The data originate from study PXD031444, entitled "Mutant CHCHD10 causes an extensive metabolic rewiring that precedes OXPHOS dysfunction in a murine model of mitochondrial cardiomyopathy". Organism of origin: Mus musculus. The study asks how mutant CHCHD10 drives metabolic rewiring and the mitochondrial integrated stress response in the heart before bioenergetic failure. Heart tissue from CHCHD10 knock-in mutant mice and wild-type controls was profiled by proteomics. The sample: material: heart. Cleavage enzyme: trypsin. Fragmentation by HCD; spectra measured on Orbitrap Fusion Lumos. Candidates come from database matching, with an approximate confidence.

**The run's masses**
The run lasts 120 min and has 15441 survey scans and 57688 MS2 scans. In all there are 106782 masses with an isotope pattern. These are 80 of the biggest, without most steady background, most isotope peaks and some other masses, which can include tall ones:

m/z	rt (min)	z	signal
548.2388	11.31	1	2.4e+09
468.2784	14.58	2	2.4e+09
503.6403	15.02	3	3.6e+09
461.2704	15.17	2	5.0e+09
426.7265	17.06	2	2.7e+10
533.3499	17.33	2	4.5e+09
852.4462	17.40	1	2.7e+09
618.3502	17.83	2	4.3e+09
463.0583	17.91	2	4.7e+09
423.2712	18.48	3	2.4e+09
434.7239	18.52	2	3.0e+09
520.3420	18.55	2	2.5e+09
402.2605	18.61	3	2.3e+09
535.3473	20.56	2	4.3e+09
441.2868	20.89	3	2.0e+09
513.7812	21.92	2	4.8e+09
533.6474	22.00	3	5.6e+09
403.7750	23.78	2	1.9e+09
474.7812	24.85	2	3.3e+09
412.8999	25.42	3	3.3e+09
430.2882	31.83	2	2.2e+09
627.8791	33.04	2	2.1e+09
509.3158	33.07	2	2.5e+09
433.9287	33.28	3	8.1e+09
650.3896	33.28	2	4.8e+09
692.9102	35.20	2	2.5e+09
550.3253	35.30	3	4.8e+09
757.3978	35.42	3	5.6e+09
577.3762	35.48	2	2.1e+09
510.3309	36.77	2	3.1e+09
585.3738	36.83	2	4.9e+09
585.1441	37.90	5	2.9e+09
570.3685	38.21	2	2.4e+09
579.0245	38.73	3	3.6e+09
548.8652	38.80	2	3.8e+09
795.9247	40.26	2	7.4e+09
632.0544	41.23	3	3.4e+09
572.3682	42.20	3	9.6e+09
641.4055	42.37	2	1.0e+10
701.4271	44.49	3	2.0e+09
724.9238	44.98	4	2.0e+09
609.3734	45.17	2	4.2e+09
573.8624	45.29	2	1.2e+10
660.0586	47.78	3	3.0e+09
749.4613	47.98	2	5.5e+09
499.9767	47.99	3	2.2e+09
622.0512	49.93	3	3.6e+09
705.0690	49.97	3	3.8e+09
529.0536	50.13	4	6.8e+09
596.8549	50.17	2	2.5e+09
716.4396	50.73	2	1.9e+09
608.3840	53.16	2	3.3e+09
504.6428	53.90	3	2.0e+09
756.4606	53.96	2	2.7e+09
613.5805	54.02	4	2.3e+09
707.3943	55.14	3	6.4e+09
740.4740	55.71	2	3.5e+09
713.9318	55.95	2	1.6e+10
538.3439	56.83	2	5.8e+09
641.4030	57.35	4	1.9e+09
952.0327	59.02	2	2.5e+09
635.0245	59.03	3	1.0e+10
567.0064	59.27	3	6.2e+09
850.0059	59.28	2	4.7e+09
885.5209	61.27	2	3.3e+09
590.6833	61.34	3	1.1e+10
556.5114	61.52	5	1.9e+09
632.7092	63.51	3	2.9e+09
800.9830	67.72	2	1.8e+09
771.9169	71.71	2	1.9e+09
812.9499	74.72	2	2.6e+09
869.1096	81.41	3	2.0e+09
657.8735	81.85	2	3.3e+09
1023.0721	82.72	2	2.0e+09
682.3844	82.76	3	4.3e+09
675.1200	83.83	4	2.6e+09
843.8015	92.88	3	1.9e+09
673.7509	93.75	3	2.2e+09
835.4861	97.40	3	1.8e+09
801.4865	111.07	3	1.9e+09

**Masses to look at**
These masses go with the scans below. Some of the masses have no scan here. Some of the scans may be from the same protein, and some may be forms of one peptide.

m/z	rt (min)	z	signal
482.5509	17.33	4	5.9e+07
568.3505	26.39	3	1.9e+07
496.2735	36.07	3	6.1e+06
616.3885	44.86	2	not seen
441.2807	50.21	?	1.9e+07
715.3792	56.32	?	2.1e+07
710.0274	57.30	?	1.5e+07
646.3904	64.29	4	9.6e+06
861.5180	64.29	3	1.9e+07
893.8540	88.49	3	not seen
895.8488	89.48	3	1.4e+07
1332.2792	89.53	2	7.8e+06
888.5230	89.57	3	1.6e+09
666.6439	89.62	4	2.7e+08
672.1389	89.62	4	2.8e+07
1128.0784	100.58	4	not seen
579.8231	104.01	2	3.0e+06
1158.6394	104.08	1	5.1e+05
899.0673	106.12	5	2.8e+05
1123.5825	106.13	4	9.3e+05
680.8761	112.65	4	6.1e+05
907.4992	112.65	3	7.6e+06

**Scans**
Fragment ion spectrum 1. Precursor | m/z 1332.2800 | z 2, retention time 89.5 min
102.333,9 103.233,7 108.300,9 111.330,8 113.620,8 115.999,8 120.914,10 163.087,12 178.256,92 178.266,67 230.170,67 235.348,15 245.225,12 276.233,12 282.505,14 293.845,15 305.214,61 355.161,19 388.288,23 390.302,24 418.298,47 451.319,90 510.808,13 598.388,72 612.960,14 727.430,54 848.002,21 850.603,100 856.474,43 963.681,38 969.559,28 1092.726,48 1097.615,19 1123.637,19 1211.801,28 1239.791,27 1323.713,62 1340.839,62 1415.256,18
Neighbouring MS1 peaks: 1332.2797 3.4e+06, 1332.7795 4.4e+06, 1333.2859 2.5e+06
ID: [+304.2071]-IK[+304.2071]IEFTPEQIEEFK[+304.2071]
Conf.: almost certain
Peak identities: 850.603 -> b2, 451.319 -> y1, 598.388 -> y2, 1323.713 -> y8, 1340.839 -> b6, 305.214 -> whole tag, 727.430 -> y3, 1092.726 -> b4, 418.298 -> b1, 856.474 -> y4, 963.681 -> b3, 969.559 -> y5, 1211.801 -> a5, 1239.791 -> b5, 390.302 -> a1, 848.002 -> b9 2+, 1123.637 -> y13 2+, 355.161 -> int. PEQ, 1097.615 -> y6

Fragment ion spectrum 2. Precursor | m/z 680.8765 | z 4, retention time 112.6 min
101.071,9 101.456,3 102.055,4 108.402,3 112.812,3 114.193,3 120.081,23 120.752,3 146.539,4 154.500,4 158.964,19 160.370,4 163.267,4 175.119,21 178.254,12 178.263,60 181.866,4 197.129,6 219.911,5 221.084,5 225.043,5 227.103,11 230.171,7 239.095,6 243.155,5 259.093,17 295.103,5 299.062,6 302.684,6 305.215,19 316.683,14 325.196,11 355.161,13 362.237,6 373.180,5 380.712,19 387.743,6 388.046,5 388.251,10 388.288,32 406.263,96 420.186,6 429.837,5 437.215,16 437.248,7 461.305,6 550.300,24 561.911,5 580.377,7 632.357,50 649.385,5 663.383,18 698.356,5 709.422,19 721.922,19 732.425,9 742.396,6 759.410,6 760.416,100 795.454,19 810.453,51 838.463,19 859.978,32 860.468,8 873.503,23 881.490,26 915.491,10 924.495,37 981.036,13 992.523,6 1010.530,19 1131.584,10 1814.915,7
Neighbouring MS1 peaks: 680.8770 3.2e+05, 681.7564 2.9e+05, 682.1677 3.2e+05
ID: [+304.2071]-TPEQIEEFK[+304.2071]EAFLLFDR
Conf.: almost certain
Peak identities: 760.416 -> b4, 406.263 -> b1, 810.453 -> y6, 632.357 -> b3, 924.495 -> y12 2+, 859.978 -> y11 2+, 881.490 -> y7, 550.300 -> y4, 120.081 -> imm. F, 873.503 -> b5, 175.119 -> y1, 721.922 -> y9 2+, 709.422 -> int. EFK[+304.2071], 1010.530 -> y8, 795.454 -> y10 2+, 305.215 -> whole tag, 838.463 -> int. EEFK[+304.2071], 663.383 -> y5, 259.093 -> int. EE, 437.215 -> y3, 355.161 -> int. PEQ, 981.036 -> y13 2+, 227.103 -> int. PE, 915.491 -> y12-H2O 2+, 1131.584 -> b7, 101.071 -> imm. Q, 732.425 -> a4, 580.377 -> int. FK[+304.2071], 420.186 -> y3-NH3, 992.523 -> y8-H2O, 102.055 -> imm. E

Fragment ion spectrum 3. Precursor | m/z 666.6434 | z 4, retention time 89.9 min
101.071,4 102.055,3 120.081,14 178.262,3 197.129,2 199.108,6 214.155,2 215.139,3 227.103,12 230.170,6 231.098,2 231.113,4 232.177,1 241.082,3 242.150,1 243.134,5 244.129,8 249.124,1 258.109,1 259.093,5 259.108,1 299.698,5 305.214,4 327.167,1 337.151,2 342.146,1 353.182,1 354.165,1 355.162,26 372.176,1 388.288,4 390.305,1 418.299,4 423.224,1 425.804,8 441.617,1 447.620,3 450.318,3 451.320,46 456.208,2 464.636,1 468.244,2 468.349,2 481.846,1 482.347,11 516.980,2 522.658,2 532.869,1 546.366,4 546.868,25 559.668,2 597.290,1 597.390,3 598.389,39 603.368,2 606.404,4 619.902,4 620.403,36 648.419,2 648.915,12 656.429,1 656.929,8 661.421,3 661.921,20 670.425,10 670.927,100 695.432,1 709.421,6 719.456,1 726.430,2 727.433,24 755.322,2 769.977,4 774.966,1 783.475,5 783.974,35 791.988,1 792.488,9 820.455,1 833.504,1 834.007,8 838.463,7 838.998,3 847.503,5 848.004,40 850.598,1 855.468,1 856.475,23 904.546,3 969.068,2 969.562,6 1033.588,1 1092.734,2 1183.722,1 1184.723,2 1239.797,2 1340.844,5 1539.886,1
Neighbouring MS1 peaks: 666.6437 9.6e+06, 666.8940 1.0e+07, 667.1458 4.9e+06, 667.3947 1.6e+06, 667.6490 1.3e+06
Same neutral mass as scan 1, at another charge and at about the same time. The peaks in common include that scan's b5, b6, b9 2+, y1, y2, y3, y4 and y5.
ID: [+304.2071]-IK[+304.2071]IEFTPEQIEEFK[+304.2071]
Conf.: almost certain
Peak identities: 670.927 -> b6 2+, 451.320 -> y1, 848.004 -> b9 2+, 598.389 -> y2, 620.403 -> b5 2+, 783.974 -> b8 2+, 355.162 -> int. PEQ, 546.868 -> b4 2+, 727.433 -> y3, 856.475 -> y4, 661.921 -> b6-H2O 2+, 120.081 -> imm. F, 227.103 -> int. PE, 482.347 -> b3 2+, 425.804 -> b2 2+, 838.463 -> y4-H2O, 199.108 -> int. TP, 969.562 -> y5, 709.421 -> y3-H2O, 299.698 -> y2 2+, 259.093 -> int. EE, 1340.844 -> b6, 243.134 -> int. IE, 231.113 -> int. FT-H2O, 418.299 -> b1, 101.071 -> imm. Q, 305.214 -> whole tag, 241.082 -> int. EE-H2O, 838.998 -> b9-H2O 2+, 904.546 -> b10 2+, 102.055 -> imm. E, 215.139 -> int. IE-CO, 231.098 -> int. EE-CO, 969.068 -> b11 2+, 337.151 -> int. PEQ-H2O, 1239.797 -> b5, 214.155 -> int. QI-CO, 456.208 -> int. TPEQ, 1092.734 -> b4, 468.244 -> int. PEQI, 372.176 -> int. IEE, 258.109 -> int. EQ, 597.290 -> int. PEQIE, 249.124 -> int. FT, 774.966 -> b8-H2O 2+, 850.598 -> b2, 242.150 -> int. QI, 719.456 -> b7 2+, 390.305 -> a1, 354.165 -> int. IEE-H2O, 1033.588 -> b12 2+

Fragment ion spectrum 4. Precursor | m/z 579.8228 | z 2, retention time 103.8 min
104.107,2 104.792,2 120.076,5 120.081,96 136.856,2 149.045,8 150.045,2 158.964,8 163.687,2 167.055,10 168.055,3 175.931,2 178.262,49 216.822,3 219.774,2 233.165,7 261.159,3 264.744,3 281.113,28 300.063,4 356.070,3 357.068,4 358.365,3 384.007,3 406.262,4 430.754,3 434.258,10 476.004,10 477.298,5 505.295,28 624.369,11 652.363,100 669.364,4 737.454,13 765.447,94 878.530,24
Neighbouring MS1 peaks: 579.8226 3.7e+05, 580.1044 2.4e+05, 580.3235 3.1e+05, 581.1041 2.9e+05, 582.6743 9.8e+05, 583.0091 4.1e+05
ID: [+304.2071]-EAFLLFD
Conf.: highly likely
Peak identities: 652.363 -> b3, 120.081 -> imm. F, 765.447 -> b4, 281.113 -> y2, 505.295 -> b2, 878.530 -> b5, 737.454 -> a4, 624.369 -> a3, 434.258 -> b1, 233.165 -> int. FL-CO, 477.298 -> a2, 406.262 -> a1, 261.159 -> int. FL

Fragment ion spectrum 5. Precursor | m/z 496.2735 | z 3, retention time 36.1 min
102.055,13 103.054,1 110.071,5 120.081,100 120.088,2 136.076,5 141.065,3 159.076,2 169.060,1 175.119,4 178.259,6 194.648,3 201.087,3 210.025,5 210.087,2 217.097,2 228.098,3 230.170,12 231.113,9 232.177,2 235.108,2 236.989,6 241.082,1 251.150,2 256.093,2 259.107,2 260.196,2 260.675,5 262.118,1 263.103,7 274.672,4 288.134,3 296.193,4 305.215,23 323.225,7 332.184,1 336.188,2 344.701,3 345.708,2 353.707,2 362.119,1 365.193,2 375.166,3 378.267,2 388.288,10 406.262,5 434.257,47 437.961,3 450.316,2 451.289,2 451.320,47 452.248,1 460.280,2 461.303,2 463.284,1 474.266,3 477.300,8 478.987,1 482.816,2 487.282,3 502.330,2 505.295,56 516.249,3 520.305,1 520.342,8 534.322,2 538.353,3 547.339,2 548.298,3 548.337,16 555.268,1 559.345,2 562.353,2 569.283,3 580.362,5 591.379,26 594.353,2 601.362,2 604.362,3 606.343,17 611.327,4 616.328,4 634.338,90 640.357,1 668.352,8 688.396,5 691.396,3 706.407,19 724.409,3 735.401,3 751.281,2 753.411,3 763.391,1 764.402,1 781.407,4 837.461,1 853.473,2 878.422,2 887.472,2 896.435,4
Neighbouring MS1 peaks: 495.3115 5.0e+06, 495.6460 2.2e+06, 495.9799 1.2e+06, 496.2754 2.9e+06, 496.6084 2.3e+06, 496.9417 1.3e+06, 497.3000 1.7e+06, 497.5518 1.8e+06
ID: [+304.2071]-EAEFDAS[-18.0106]K[+304.2071]
Conf.: highly likely
Peak identities: 120.081 -> imm. F, 634.338 -> b3, 505.295 -> b2, 434.257 -> b1, 451.320 -> y1, 591.379 -> y3, 305.215 -> whole tag, 706.407 -> y4, 606.343 -> a3, 102.055 -> imm. E, 520.342 -> y2, 477.300 -> a2, 263.103 -> int. FD, 260.675 -> y2 2+, 688.396 -> y4-H2O, 406.262 -> a1, 896.435 -> b5, 296.193 -> y3 2+, 781.407 -> b4, 616.328 -> b3-H2O, 487.282 -> b2-H2O, 141.065 -> int. AS[-18.0106], 201.087 -> int. AE, 753.411 -> a4, 344.701 -> y4-H2O 2+, 853.473 -> y5, 256.093 -> int. DAS[-18.0106], 235.108 -> int. FD-CO, 502.330 -> y2-H2O, 878.422 -> b5-H2O, 353.707 -> y4 2+, 763.391 -> b4-H2O

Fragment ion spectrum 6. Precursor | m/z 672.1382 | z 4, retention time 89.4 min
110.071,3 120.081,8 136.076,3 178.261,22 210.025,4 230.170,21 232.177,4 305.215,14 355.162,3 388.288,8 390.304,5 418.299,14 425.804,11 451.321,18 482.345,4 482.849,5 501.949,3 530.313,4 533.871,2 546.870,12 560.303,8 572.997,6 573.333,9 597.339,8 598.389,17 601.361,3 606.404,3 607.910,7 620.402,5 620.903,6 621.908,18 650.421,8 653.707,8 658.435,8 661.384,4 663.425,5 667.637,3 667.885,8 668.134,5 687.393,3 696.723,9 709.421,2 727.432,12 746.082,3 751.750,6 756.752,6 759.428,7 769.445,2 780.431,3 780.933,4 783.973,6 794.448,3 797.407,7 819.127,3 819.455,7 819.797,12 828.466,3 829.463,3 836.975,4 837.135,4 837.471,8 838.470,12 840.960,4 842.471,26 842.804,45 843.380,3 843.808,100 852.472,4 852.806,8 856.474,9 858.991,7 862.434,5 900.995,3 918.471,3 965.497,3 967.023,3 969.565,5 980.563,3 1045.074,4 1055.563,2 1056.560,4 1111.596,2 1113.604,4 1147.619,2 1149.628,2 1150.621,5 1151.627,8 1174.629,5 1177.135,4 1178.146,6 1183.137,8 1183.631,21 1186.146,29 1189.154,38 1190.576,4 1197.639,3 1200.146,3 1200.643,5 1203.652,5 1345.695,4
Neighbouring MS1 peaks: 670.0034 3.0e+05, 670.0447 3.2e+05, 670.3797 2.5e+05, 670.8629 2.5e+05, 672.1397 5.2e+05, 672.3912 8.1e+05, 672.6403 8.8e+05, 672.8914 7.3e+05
ID: no confident match

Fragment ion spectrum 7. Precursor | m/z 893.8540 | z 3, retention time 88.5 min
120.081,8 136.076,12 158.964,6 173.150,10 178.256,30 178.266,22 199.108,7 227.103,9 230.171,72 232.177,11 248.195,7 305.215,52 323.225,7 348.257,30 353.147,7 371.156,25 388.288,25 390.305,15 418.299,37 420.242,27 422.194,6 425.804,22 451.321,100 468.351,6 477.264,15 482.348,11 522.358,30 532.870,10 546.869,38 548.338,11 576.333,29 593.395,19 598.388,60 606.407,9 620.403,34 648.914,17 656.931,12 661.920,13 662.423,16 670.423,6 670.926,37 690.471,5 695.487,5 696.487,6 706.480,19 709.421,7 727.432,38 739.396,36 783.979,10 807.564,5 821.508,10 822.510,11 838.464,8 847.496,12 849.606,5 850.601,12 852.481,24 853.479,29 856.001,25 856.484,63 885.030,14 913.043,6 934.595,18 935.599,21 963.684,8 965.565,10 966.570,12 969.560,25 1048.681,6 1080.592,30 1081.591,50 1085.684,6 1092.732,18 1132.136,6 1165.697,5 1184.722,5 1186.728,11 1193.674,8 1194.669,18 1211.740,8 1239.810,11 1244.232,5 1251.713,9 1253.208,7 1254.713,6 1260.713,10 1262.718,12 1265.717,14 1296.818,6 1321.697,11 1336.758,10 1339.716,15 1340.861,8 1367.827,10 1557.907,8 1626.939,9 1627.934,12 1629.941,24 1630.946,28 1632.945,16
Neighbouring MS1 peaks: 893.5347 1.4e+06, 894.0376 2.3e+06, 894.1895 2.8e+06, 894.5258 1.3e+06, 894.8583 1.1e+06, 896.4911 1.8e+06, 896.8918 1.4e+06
Against scan 1, this peptide measures about 15.99 Da heavier. The peaks in common include scan 1's b2, b3, b4, y1, y2, y3, y4 and y5. Shifted by that mass, divided by the ion's charge: scan 1's b9 2+ to 856.001, y8 to 1339.716.
ID: [+304.2071]-IK[+304.2071]IEFTP[+15.9949]EQIEEFK[+304.2071]
Conf.: more likely than not
Peak identities: 451.321 -> y1, 856.484 -> y4, 598.388 -> y2, 305.215 -> whole tag, 546.869 -> b4 2+, 727.432 -> y3, 670.926 -> b6 2+, 418.299 -> b1, 620.403 -> b5 2+, 1080.592 -> y6-NH3, 371.156 -> int. P[+15.9949]EQ, 856.001 -> b9 2+, 969.560 -> y5, 425.804 -> b2 2+, 1092.732 -> b4, 662.423 -> b6-H2O 2+ M+1, 390.305 -> a1, 1339.716 -> y8, 661.920 -> b6-H2O 2+, 850.601 -> b2, 847.496 -> b9-NH3 2+, 822.510 -> int. K[+304.2071]IEF, 482.348 -> b3 2+, 1321.697 -> y8-H2O, 838.464 -> y4-H2O, 120.081 -> imm. F, 963.684 -> b3, 709.421 -> y3-H2O, 353.147 -> int. P[+15.9949]EQ-H2O

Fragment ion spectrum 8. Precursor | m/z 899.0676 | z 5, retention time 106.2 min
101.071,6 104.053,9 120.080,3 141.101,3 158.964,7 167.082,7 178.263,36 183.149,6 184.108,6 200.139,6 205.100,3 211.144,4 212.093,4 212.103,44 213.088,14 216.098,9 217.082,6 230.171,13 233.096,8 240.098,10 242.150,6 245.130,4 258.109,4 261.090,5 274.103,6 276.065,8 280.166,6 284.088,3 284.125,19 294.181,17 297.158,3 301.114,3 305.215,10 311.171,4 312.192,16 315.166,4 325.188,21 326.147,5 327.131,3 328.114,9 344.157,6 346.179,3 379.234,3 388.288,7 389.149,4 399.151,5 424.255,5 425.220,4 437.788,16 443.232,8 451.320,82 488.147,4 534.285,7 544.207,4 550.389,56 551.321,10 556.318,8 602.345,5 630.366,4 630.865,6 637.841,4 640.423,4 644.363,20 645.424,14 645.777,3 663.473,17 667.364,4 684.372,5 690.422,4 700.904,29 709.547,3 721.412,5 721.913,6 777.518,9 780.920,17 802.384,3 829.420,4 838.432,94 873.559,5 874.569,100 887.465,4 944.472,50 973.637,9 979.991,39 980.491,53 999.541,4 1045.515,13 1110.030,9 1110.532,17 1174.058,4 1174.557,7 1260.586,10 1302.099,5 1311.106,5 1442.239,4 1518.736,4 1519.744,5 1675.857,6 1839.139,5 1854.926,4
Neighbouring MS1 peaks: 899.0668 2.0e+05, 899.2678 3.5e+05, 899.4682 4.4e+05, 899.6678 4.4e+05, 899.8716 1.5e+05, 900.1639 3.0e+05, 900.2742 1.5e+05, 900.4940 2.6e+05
ID: [+304.2071]-QTRPVQSWLC[+57.0215]DPDAMEQGDTPLTMLQSQVPNIVK[+304.2071]
Conf.: almost certain
Peak identities: 874.569 -> y5, 838.432 -> b11 2+, 451.320 -> y1, 550.389 -> y2, 980.491 -> b14 2+ M+1, 944.472 -> b13 2+, 212.103 -> int. PN, 979.991 -> b14 2+, 700.904 -> b9 2+, 325.188 -> int. PVQ, 644.363 -> b8 2+, 284.125 -> int. PDA, 663.473 -> y3, 1110.532 -> b16 2+ M+1, 780.920 -> b10 2+, 294.181 -> int. TPL-H2O, 437.788 -> y5 2+, 312.192 -> int. TPL, 213.088 -> int. DP, 1045.515 -> b15 2+, 551.321 -> b7 2+, 240.098 -> int. EQ-H2O, 305.215 -> whole tag, 104.053 -> imm. M, 777.518 -> y4, 216.098 -> int. QS, 328.114 -> int. DPD, 973.637 -> y6, 1110.030 -> b16 2+, 233.096 -> int. TM, 276.065 -> int. C[+57.0215]D, 443.232 -> int. PLTM, 556.318 -> int. PLTML, 1174.557 -> b17 2+ M+1, 274.103 -> int. GDT, 242.150 -> int. LQ, 1675.857 -> b11, 344.157 -> int. QSQ, 183.149 -> int. PL-CO, 217.082 -> int. DT, 184.108 -> int. PN-CO, 101.071 -> imm. Q, 326.147 -> int. QSQ-H2O, 684.372 -> int. PLTMLQ, 399.151 -> int. DPDA, 424.255 -> int. VPNI, 261.090 -> int. ME, 1302.099 -> b20-NH3 2+, 311.171 -> int. VPN, 211.144 -> int. PL, 690.422 -> b3, 389.149 -> int. LC[+57.0215]D, 1174.058 -> b17 2+, 488.147 -> int. C[+57.0215]DPD, 315.166 -> int. VQS, 829.420 -> b11-H2O 2+, 544.207 -> int. PDAME, 245.130 -> int. ML, 258.109 -> int. EQ, 301.114 -> int. QGD, 297.158 -> int. VQS-H2O, 205.100 -> int. TM-CO, 346.179 -> int. LTM

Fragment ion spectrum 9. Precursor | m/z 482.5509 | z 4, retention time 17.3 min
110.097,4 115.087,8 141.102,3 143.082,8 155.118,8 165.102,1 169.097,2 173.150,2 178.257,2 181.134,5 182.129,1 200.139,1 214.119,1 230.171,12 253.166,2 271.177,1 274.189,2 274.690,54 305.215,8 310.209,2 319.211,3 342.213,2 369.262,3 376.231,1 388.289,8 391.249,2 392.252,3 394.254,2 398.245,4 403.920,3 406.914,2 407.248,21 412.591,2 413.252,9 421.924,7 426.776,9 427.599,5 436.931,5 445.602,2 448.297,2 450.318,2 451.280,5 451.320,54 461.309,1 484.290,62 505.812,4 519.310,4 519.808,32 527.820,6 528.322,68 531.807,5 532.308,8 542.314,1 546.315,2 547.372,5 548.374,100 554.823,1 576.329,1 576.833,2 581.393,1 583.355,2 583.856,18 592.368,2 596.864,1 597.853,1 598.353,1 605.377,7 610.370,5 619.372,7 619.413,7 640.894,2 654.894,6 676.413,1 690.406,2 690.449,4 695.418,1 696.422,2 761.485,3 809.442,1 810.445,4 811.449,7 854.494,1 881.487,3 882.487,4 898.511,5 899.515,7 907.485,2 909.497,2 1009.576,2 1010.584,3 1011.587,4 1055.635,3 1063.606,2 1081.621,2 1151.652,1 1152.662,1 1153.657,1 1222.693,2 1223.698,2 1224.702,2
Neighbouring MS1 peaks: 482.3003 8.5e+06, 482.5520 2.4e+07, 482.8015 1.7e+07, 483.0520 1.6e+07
ID: K[+304.2071]DDAK[+304.2071]AAAPK[+304.2071]
Conf.: less likely
Competing matches: [+304.2071]-KDDAK[+304.2071]AAAPK[+304.2071] - less likely
Peak identities, assuming the first: 548.374 -> y2, 451.320 -> y1, 274.690 -> y2 2+, 583.856 -> b5 2+, 413.252 -> b6 3+, 305.215 -> whole tag, 619.413 -> y3, 619.372 -> b6 2+, 654.894 -> b7 2+, 610.370 -> b6-H2O 2+, 436.931 -> b7 3+, 690.449 -> y4, 761.485 -> y5, 310.209 -> y3 2+, 690.406 -> b8 2+, 214.119 -> int. AAA

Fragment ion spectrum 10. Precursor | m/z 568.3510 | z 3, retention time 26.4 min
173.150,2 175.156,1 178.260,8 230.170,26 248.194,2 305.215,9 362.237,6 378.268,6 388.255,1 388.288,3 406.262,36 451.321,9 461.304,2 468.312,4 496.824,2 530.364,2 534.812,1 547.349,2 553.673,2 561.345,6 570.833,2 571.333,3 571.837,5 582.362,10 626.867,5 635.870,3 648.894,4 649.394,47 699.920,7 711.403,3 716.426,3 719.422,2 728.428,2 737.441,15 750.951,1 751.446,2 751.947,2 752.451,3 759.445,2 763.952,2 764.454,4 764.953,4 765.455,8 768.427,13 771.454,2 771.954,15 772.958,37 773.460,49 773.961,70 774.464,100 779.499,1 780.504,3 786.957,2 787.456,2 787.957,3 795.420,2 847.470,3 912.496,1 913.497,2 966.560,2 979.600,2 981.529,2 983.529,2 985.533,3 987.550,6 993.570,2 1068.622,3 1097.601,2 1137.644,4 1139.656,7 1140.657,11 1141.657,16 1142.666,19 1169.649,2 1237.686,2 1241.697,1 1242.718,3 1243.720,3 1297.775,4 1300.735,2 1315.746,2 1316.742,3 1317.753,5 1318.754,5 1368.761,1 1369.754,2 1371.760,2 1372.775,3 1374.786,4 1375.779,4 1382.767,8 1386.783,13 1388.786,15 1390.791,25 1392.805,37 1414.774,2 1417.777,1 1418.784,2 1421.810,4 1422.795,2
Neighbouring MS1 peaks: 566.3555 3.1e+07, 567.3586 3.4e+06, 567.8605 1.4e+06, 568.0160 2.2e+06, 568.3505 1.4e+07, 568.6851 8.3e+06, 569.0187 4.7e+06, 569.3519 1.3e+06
ID: [+304.2071]-TPK[+304.2071]GEMK[+304.2071]
Conf.: almost certain
Peak identities: 649.394 -> y6 2+, 406.262 -> b1, 768.427 -> y4, 582.362 -> y2, 305.215 -> whole tag, 451.321 -> y1, 561.345 -> b5 2+, 378.268 -> a1, 626.867 -> b6 2+, 1297.775 -> y6, 468.312 -> b3 2+, 711.403 -> y3, 496.824 -> b4 2+

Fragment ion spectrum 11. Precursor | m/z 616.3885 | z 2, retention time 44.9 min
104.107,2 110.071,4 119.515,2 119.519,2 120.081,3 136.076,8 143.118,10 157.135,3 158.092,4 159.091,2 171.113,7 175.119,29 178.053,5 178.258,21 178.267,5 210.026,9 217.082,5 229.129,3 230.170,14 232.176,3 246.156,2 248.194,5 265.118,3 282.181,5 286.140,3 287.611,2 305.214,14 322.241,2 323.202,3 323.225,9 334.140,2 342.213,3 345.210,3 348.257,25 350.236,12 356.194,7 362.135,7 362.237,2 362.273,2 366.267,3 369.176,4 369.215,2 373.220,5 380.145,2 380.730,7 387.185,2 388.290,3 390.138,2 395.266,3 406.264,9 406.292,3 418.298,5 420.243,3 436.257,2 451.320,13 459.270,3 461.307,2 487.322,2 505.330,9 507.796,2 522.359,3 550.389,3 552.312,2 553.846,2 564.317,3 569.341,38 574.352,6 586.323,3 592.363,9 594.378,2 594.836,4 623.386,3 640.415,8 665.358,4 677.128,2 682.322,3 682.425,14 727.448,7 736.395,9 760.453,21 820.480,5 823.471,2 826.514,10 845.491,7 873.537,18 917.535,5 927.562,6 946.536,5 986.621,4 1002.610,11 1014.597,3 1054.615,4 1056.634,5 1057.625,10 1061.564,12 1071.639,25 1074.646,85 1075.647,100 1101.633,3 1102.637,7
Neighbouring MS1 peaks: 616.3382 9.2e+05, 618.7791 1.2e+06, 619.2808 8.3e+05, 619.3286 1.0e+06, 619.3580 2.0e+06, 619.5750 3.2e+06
ID: [+304.2071]-TVSPALIAR
Conf.: almost certain
Peak identities: 175.119 -> y1, 760.453 -> b5, 873.537 -> b6, 305.214 -> whole tag, 826.514 -> y8, 592.363 -> b3, 406.264 -> b1, 505.330 -> b2, 640.415 -> y6, 727.448 -> y7, 574.352 -> b3-H2O, 986.621 -> b7, 158.092 -> y1-NH3, 229.129 -> y2-NH3, 342.213 -> y3-NH3, 623.386 -> y6-NH3, 246.156 -> y2, 487.322 -> b2-H2O

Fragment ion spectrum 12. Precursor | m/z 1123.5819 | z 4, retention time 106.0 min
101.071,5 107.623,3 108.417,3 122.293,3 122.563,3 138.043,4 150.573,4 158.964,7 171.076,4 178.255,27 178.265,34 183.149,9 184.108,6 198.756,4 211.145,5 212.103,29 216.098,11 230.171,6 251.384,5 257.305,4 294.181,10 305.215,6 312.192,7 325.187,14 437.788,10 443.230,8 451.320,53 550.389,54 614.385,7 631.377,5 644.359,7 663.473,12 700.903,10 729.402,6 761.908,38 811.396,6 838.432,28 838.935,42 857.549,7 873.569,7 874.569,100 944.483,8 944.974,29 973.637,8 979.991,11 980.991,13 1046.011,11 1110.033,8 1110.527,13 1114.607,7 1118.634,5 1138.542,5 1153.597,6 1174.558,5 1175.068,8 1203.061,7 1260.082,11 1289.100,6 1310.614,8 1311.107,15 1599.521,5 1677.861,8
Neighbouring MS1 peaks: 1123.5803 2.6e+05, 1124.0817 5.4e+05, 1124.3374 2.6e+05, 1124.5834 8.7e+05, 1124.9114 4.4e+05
Same neutral mass as scan 8, in a different charge state and at about the same time. Shared peaks include scan 8's b14 2+, b16 2+, y1, y2, y3, y5, y5 2+ and y6.
ID: [+304.2071]-QTRPVQSWLC[+57.0215]DPDAMEQGDTPLTMLQSQVPNIVK[+304.2071]
Conf.: highly likely
Peak identities: 874.569 -> y5, 550.389 -> y2, 451.320 -> y1, 838.935 -> b11 2+ M+1, 212.103 -> int. PN, 838.432 -> b11 2+, 1311.107 -> b20 2+ M+1, 325.187 -> int. PVQ, 1110.527 -> b16 2+ M+1, 663.473 -> y3, 216.098 -> int. QS, 1260.082 -> b19 2+, 979.991 -> b14 2+, 294.181 -> int. TPL-H2O, 700.903 -> b9 2+, 437.788 -> y5 2+, 183.149 -> int. PL-CO, 973.637 -> y6, 1110.033 -> b16 2+, 443.230 -> int. PLTM, 1310.614 -> b20 2+, 857.549 -> y5-NH3, 312.192 -> int. TPL, 644.359 -> b8 2+, 305.215 -> whole tag, 184.108 -> int. PN-CO, 101.071 -> imm. Q, 211.145 -> int. PL

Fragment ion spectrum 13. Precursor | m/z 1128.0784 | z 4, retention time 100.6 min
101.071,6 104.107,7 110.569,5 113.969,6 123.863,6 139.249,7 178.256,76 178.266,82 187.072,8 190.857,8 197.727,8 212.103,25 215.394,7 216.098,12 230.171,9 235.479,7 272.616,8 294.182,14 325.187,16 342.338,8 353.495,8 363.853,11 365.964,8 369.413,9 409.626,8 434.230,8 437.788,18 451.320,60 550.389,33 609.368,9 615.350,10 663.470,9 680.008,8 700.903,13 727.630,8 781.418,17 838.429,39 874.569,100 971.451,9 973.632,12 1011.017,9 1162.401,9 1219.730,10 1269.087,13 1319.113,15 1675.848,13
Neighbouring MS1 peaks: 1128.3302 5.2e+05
ID: [+304.2071]-QTRPVQSWLC[+57.0215]DPDAM[+15.9949]EQ[+0.9840]GDTPLTMLQSQVPNIVK[+304.2071] with an M+1 precursor
Conf.: less likely
Competing matches: [+304.2071]-QTRPVQSWLC[+57.0215]DPDAMEQGDTPLTM[+15.9949]LQSQVPNIVK[+304.2071] with an M+2 precursor - less likely; [+304.2071]-QTRPVQSWLC[+57.0215]DPDAM[+15.9949]EQGDTPLTMLQSQVPNIVK[+304.2071] with an M+2 precursor - less likely
Peak identities, assuming the first: 874.569 -> y5, 451.320 -> y1, 838.429 -> b11 2+, 550.389 -> y2, 437.788 -> y5 2+, 325.187 -> int. PVQ, 1319.113 -> b20 2+, 700.903 -> b9 2+, 1675.848 -> b11, 973.632 -> y6, 663.470 -> y3, 101.071 -> imm. Q

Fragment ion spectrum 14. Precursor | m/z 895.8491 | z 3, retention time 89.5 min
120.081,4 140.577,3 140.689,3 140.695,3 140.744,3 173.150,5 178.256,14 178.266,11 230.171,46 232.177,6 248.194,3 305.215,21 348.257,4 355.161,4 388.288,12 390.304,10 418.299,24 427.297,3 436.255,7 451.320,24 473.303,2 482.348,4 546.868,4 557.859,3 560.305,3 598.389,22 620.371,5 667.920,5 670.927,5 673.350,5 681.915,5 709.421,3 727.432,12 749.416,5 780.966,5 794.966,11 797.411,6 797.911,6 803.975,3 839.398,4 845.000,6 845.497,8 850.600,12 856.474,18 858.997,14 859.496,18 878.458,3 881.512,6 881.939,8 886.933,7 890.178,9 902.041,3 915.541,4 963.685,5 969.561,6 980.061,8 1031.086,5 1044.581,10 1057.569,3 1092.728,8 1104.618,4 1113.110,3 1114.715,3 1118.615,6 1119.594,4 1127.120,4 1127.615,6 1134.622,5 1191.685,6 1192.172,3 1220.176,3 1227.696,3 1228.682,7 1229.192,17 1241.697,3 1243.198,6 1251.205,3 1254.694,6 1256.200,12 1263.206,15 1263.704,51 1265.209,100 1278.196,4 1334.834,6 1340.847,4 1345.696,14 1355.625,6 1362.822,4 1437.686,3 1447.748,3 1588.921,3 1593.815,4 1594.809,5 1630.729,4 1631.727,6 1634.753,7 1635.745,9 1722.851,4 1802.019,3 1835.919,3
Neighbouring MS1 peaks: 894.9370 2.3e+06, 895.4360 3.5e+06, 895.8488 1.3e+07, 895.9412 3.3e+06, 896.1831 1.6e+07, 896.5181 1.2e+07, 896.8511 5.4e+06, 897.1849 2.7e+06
Against scan 1, the neutral mass is about 21.98 Da heavier. Recurring here: that scan's b3, b4, b6, y1, y2, y3, y4 and y5. Shifted by that mass, divided by the ion's charge: that scan's b9 2+ to 858.997, y8 to 1345.696, y13 2+ to 1134.622.
ID: [+304.2071]-IK[+304.2071]IEFTPEQIEEFK[+304.2071] with a sodium ion in place of a proton (+21.982 Da); the site is not settled
Conf.: highly likely
Peak identities: 451.320 -> y1, 418.299 -> b1, 598.389 -> y2, 305.215 -> whole tag, 859.496 -> b9 2+ M+1, 856.474 -> y4, 858.997 -> b9 2+, 1345.696 -> y8, 850.600 -> b2, 727.432 -> y3, 794.966 -> b8 2+, 1044.581 -> b12 2+, 390.304 -> a1, 890.178 -> precursor-NH3 3+, 980.061 -> b11 2+, 1092.728 -> b4, 797.911 -> y10 2+ M+1, 797.411 -> y10 2+, 969.561 -> y5, 1594.809 -> y10 M+1, 1134.622 -> y13 2+, 963.685 -> b3, 670.927 -> b6 2+, 673.350 -> y8 2+, 1593.815 -> y10, 1722.851 -> y11, 1340.847 -> b6, 546.868 -> b4 2+, 915.541 -> b10 2+, 120.081 -> imm. F, 482.348 -> b3 2+, 709.421 -> y3-H2O, 1588.921 -> b8

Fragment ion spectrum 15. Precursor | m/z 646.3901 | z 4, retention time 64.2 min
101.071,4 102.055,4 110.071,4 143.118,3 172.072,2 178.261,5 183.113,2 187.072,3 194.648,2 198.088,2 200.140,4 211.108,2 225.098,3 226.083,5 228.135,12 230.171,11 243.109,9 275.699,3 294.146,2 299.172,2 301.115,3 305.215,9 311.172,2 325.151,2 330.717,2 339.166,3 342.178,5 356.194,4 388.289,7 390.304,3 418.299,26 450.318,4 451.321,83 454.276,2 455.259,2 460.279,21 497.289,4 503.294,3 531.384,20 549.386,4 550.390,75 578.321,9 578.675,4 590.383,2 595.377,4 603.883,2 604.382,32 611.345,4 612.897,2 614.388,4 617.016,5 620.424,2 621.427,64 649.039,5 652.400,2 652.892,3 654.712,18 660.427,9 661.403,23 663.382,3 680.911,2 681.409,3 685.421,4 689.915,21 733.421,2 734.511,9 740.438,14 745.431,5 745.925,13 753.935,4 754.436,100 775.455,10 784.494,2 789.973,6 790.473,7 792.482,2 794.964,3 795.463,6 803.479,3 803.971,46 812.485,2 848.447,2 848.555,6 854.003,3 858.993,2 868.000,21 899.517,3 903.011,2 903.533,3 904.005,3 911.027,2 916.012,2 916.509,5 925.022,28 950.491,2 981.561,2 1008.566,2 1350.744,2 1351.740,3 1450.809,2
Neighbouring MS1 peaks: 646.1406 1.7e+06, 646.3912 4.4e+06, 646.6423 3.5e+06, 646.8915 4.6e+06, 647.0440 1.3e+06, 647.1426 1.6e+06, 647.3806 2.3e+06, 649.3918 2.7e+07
ID: [+304.2071]-LLEDK[+304.2071]NGEVQNLAVK[+304.2071]
Conf.: almost certain
Peak identities: 754.436 -> b8 2+, 451.321 -> y1, 550.390 -> y2, 621.427 -> y3, 803.971 -> b9 2+, 604.382 -> b5 2+, 925.022 -> b11 2+, 418.299 -> b1, 661.403 -> b6 2+, 868.000 -> b10 2+, 689.915 -> b7 2+, 531.384 -> b2, 745.925 -> b8-NH3 2+, 228.135 -> int. VQ, 775.455 -> b4, 660.427 -> b3, 243.109 -> int. QN, 305.215 -> whole tag, 734.511 -> y4, 848.555 -> y5, 795.463 -> b9-NH3 2+, 916.509 -> b11-NH3 2+, 342.178 -> int. VQN, 745.431 -> b8-H2O 2+, 200.140 -> int. VQ-CO, 595.377 -> b5-H2O 2+, 101.071 -> imm. Q, 102.055 -> imm. E, 356.194 -> int. QNL, 390.304 -> a1, 187.072 -> int. GE, 794.964 -> b9-H2O 2+, 652.892 -> b6-NH3 2+, 681.409 -> b7-H2O 2+ M+1, 301.115 -> int. NGE, 275.699 -> y2 2+, 981.561 -> b12 2+, 299.172 -> int. NLA, 680.911 -> b7-H2O 2+, 1008.566 -> b13-NH3 2+, 858.993 -> b10-H2O 2+, 652.400 -> b6-H2O 2+, 172.072 -> int. NG, 916.012 -> b11-H2O 2+, 733.421 -> int. K[+304.2071]NGE, 455.259 -> int. VQNL

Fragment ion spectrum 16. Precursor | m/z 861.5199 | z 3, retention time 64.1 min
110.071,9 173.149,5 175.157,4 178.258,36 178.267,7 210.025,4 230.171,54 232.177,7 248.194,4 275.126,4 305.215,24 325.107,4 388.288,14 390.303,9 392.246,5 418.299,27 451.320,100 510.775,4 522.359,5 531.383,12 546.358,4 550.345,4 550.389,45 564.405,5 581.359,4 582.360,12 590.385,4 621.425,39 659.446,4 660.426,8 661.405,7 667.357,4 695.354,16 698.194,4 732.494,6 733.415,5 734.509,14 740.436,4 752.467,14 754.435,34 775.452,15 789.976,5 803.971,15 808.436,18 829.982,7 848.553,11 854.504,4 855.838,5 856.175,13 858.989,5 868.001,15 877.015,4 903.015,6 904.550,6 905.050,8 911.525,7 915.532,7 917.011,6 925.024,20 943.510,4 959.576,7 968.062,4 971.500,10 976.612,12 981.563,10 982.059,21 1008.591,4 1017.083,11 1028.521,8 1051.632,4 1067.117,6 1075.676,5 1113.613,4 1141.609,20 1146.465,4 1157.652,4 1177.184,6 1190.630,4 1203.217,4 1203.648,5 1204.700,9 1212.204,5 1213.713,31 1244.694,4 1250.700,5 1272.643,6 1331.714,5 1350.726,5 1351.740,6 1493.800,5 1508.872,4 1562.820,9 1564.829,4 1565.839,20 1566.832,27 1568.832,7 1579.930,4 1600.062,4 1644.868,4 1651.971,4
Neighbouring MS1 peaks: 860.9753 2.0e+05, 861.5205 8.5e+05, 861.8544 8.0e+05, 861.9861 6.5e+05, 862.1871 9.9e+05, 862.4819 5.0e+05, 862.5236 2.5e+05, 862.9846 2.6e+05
The same neutral mass as scan 15, in a different charge state and at about the same time. Recurring here: that scan's b10 2+, b11 2+, b12 2+, y1, y2, y3, y4 and y5.
ID: [+304.2071]-LLEDK[+304.2071]NGEVQNLAVK[+304.2071]
Conf.: almost certain
Peak identities: 451.320 -> y1, 550.389 -> y2, 621.425 -> y3, 754.435 -> b8 2+, 418.299 -> b1, 305.215 -> whole tag, 982.059 -> b12 2+ M+1, 925.024 -> b11 2+, 775.452 -> b4, 803.971 -> b9 2+, 868.001 -> b10 2+, 734.509 -> y4, 856.175 -> precursor-NH3 3+ M+1, 976.612 -> y6, 531.383 -> b2, 848.553 -> y5, 1017.083 -> b13 2+, 981.563 -> b12 2+, 390.303 -> a1, 660.426 -> b3, 905.050 -> y11 2+ M+1, 959.576 -> y6-NH3, 661.405 -> b6 2+, 904.550 -> y11 2+, 855.838 -> precursor-NH3 3+, 1075.676 -> y7, 733.415 -> int. K[+304.2071]NGE, 858.989 -> b10-H2O 2+
Apparently also in the isolation window: [+304.2071]-SSSEIYGLMK[+304.2071] [z=2] - 582.360 -> y2, 695.354 -> b4, 752.467 -> y4, 808.436 -> b5, 915.532 -> y5, 971.500 -> b6, 1028.521 -> b7, 1141.609 -> b8, 1157.652 -> y7, 1244.694 -> y8, 1272.643 -> b9, 1331.714 -> y9

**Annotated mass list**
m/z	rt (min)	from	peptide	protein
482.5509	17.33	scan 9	K[+304.2071]DDAK[+304.2071]AAAPK[+304.2071] (only a guess)	Myl3, if the peptide is right
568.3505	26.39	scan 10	[+304.2071]-TPK[+304.2071]GEMK[+304.2071]	Myl3
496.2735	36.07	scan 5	[+304.2071]-EAEFDAS[-18.0106]K[+304.2071]	Myl3
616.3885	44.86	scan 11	[+304.2071]-TVSPALIAR	Cand1
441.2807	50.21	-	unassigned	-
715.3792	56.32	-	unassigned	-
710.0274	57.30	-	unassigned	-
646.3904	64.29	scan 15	[+304.2071]-LLEDK[+304.2071]NGEVQNLAVK[+304.2071]	Cand1
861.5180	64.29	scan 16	[+304.2071]-LLEDK[+304.2071]NGEVQNLAVK[+304.2071]	Cand1
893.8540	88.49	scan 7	[+304.2071]-IK[+304.2071]IEFTP[+15.9949]EQIEEFK[+304.2071] (uncertain)	Myl3, if the peptide is right
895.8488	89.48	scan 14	[+304.2071]-IK[+304.2071]IEFTPEQIEEFK[+304.2071], carrying a sodium ion in place of a proton (+21.982 Da) at an undetermined site	Myl3
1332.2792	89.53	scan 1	[+304.2071]-IK[+304.2071]IEFTPEQIEEFK[+304.2071]	Myl3
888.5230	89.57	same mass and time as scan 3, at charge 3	[+304.2071]-IK[+304.2071]IEFTPEQIEEFK[+304.2071]	Myl3
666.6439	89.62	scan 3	[+304.2071]-IK[+304.2071]IEFTPEQIEEFK[+304.2071]	Myl3
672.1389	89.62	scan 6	unassigned	-
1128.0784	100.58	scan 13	[+304.2071]-QTRPVQSWLC[+57.0215]DPDAM[+15.9949]EQ[+0.9840]GDTPLTMLQSQVPNIVK[+304.2071] with an M+1 precursor (only a guess)	Cand1, if the peptide is right
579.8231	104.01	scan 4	[+304.2071]-EAFLLFD	Myl3 (or a close relative)
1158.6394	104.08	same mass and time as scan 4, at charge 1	[+304.2071]-EAFLLFD	Myl3 (or a close relative)
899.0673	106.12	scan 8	[+304.2071]-QTRPVQSWLC[+57.0215]DPDAMEQGDTPLTMLQSQVPNIVK[+304.2071]	Cand1
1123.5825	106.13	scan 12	[+304.2071]-QTRPVQSWLC[+57.0215]DPDAMEQGDTPLTMLQSQVPNIVK[+304.2071]	Cand1
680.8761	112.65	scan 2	[+304.2071]-TPEQIEEFK[+304.2071]EAFLLFDR	Myl3
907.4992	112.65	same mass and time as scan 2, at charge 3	[+304.2071]-TPEQIEEFK[+304.2071]EAFLLFDR	Myl3

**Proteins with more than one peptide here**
- Scans 1, 2, 3, 4, 5, 10 and 14: 5 peptides of Myosin light chain 3 (Myl3, P09542). These scans cover residues 43-79 of its 204 residues. 1 of the peptides could also come from a close relative. Scans 7 and 9 may belong here too.
- Scans 8, 11, 12, 15 and 16: 3 peptides of Cullin-associated NEDD8-dissociated protein 1 (Cand1, Q6ZQ38). These scans cover residues 56-70, 374-382 and 404-437 of its 1230 residues. Scan 13 may belong here too.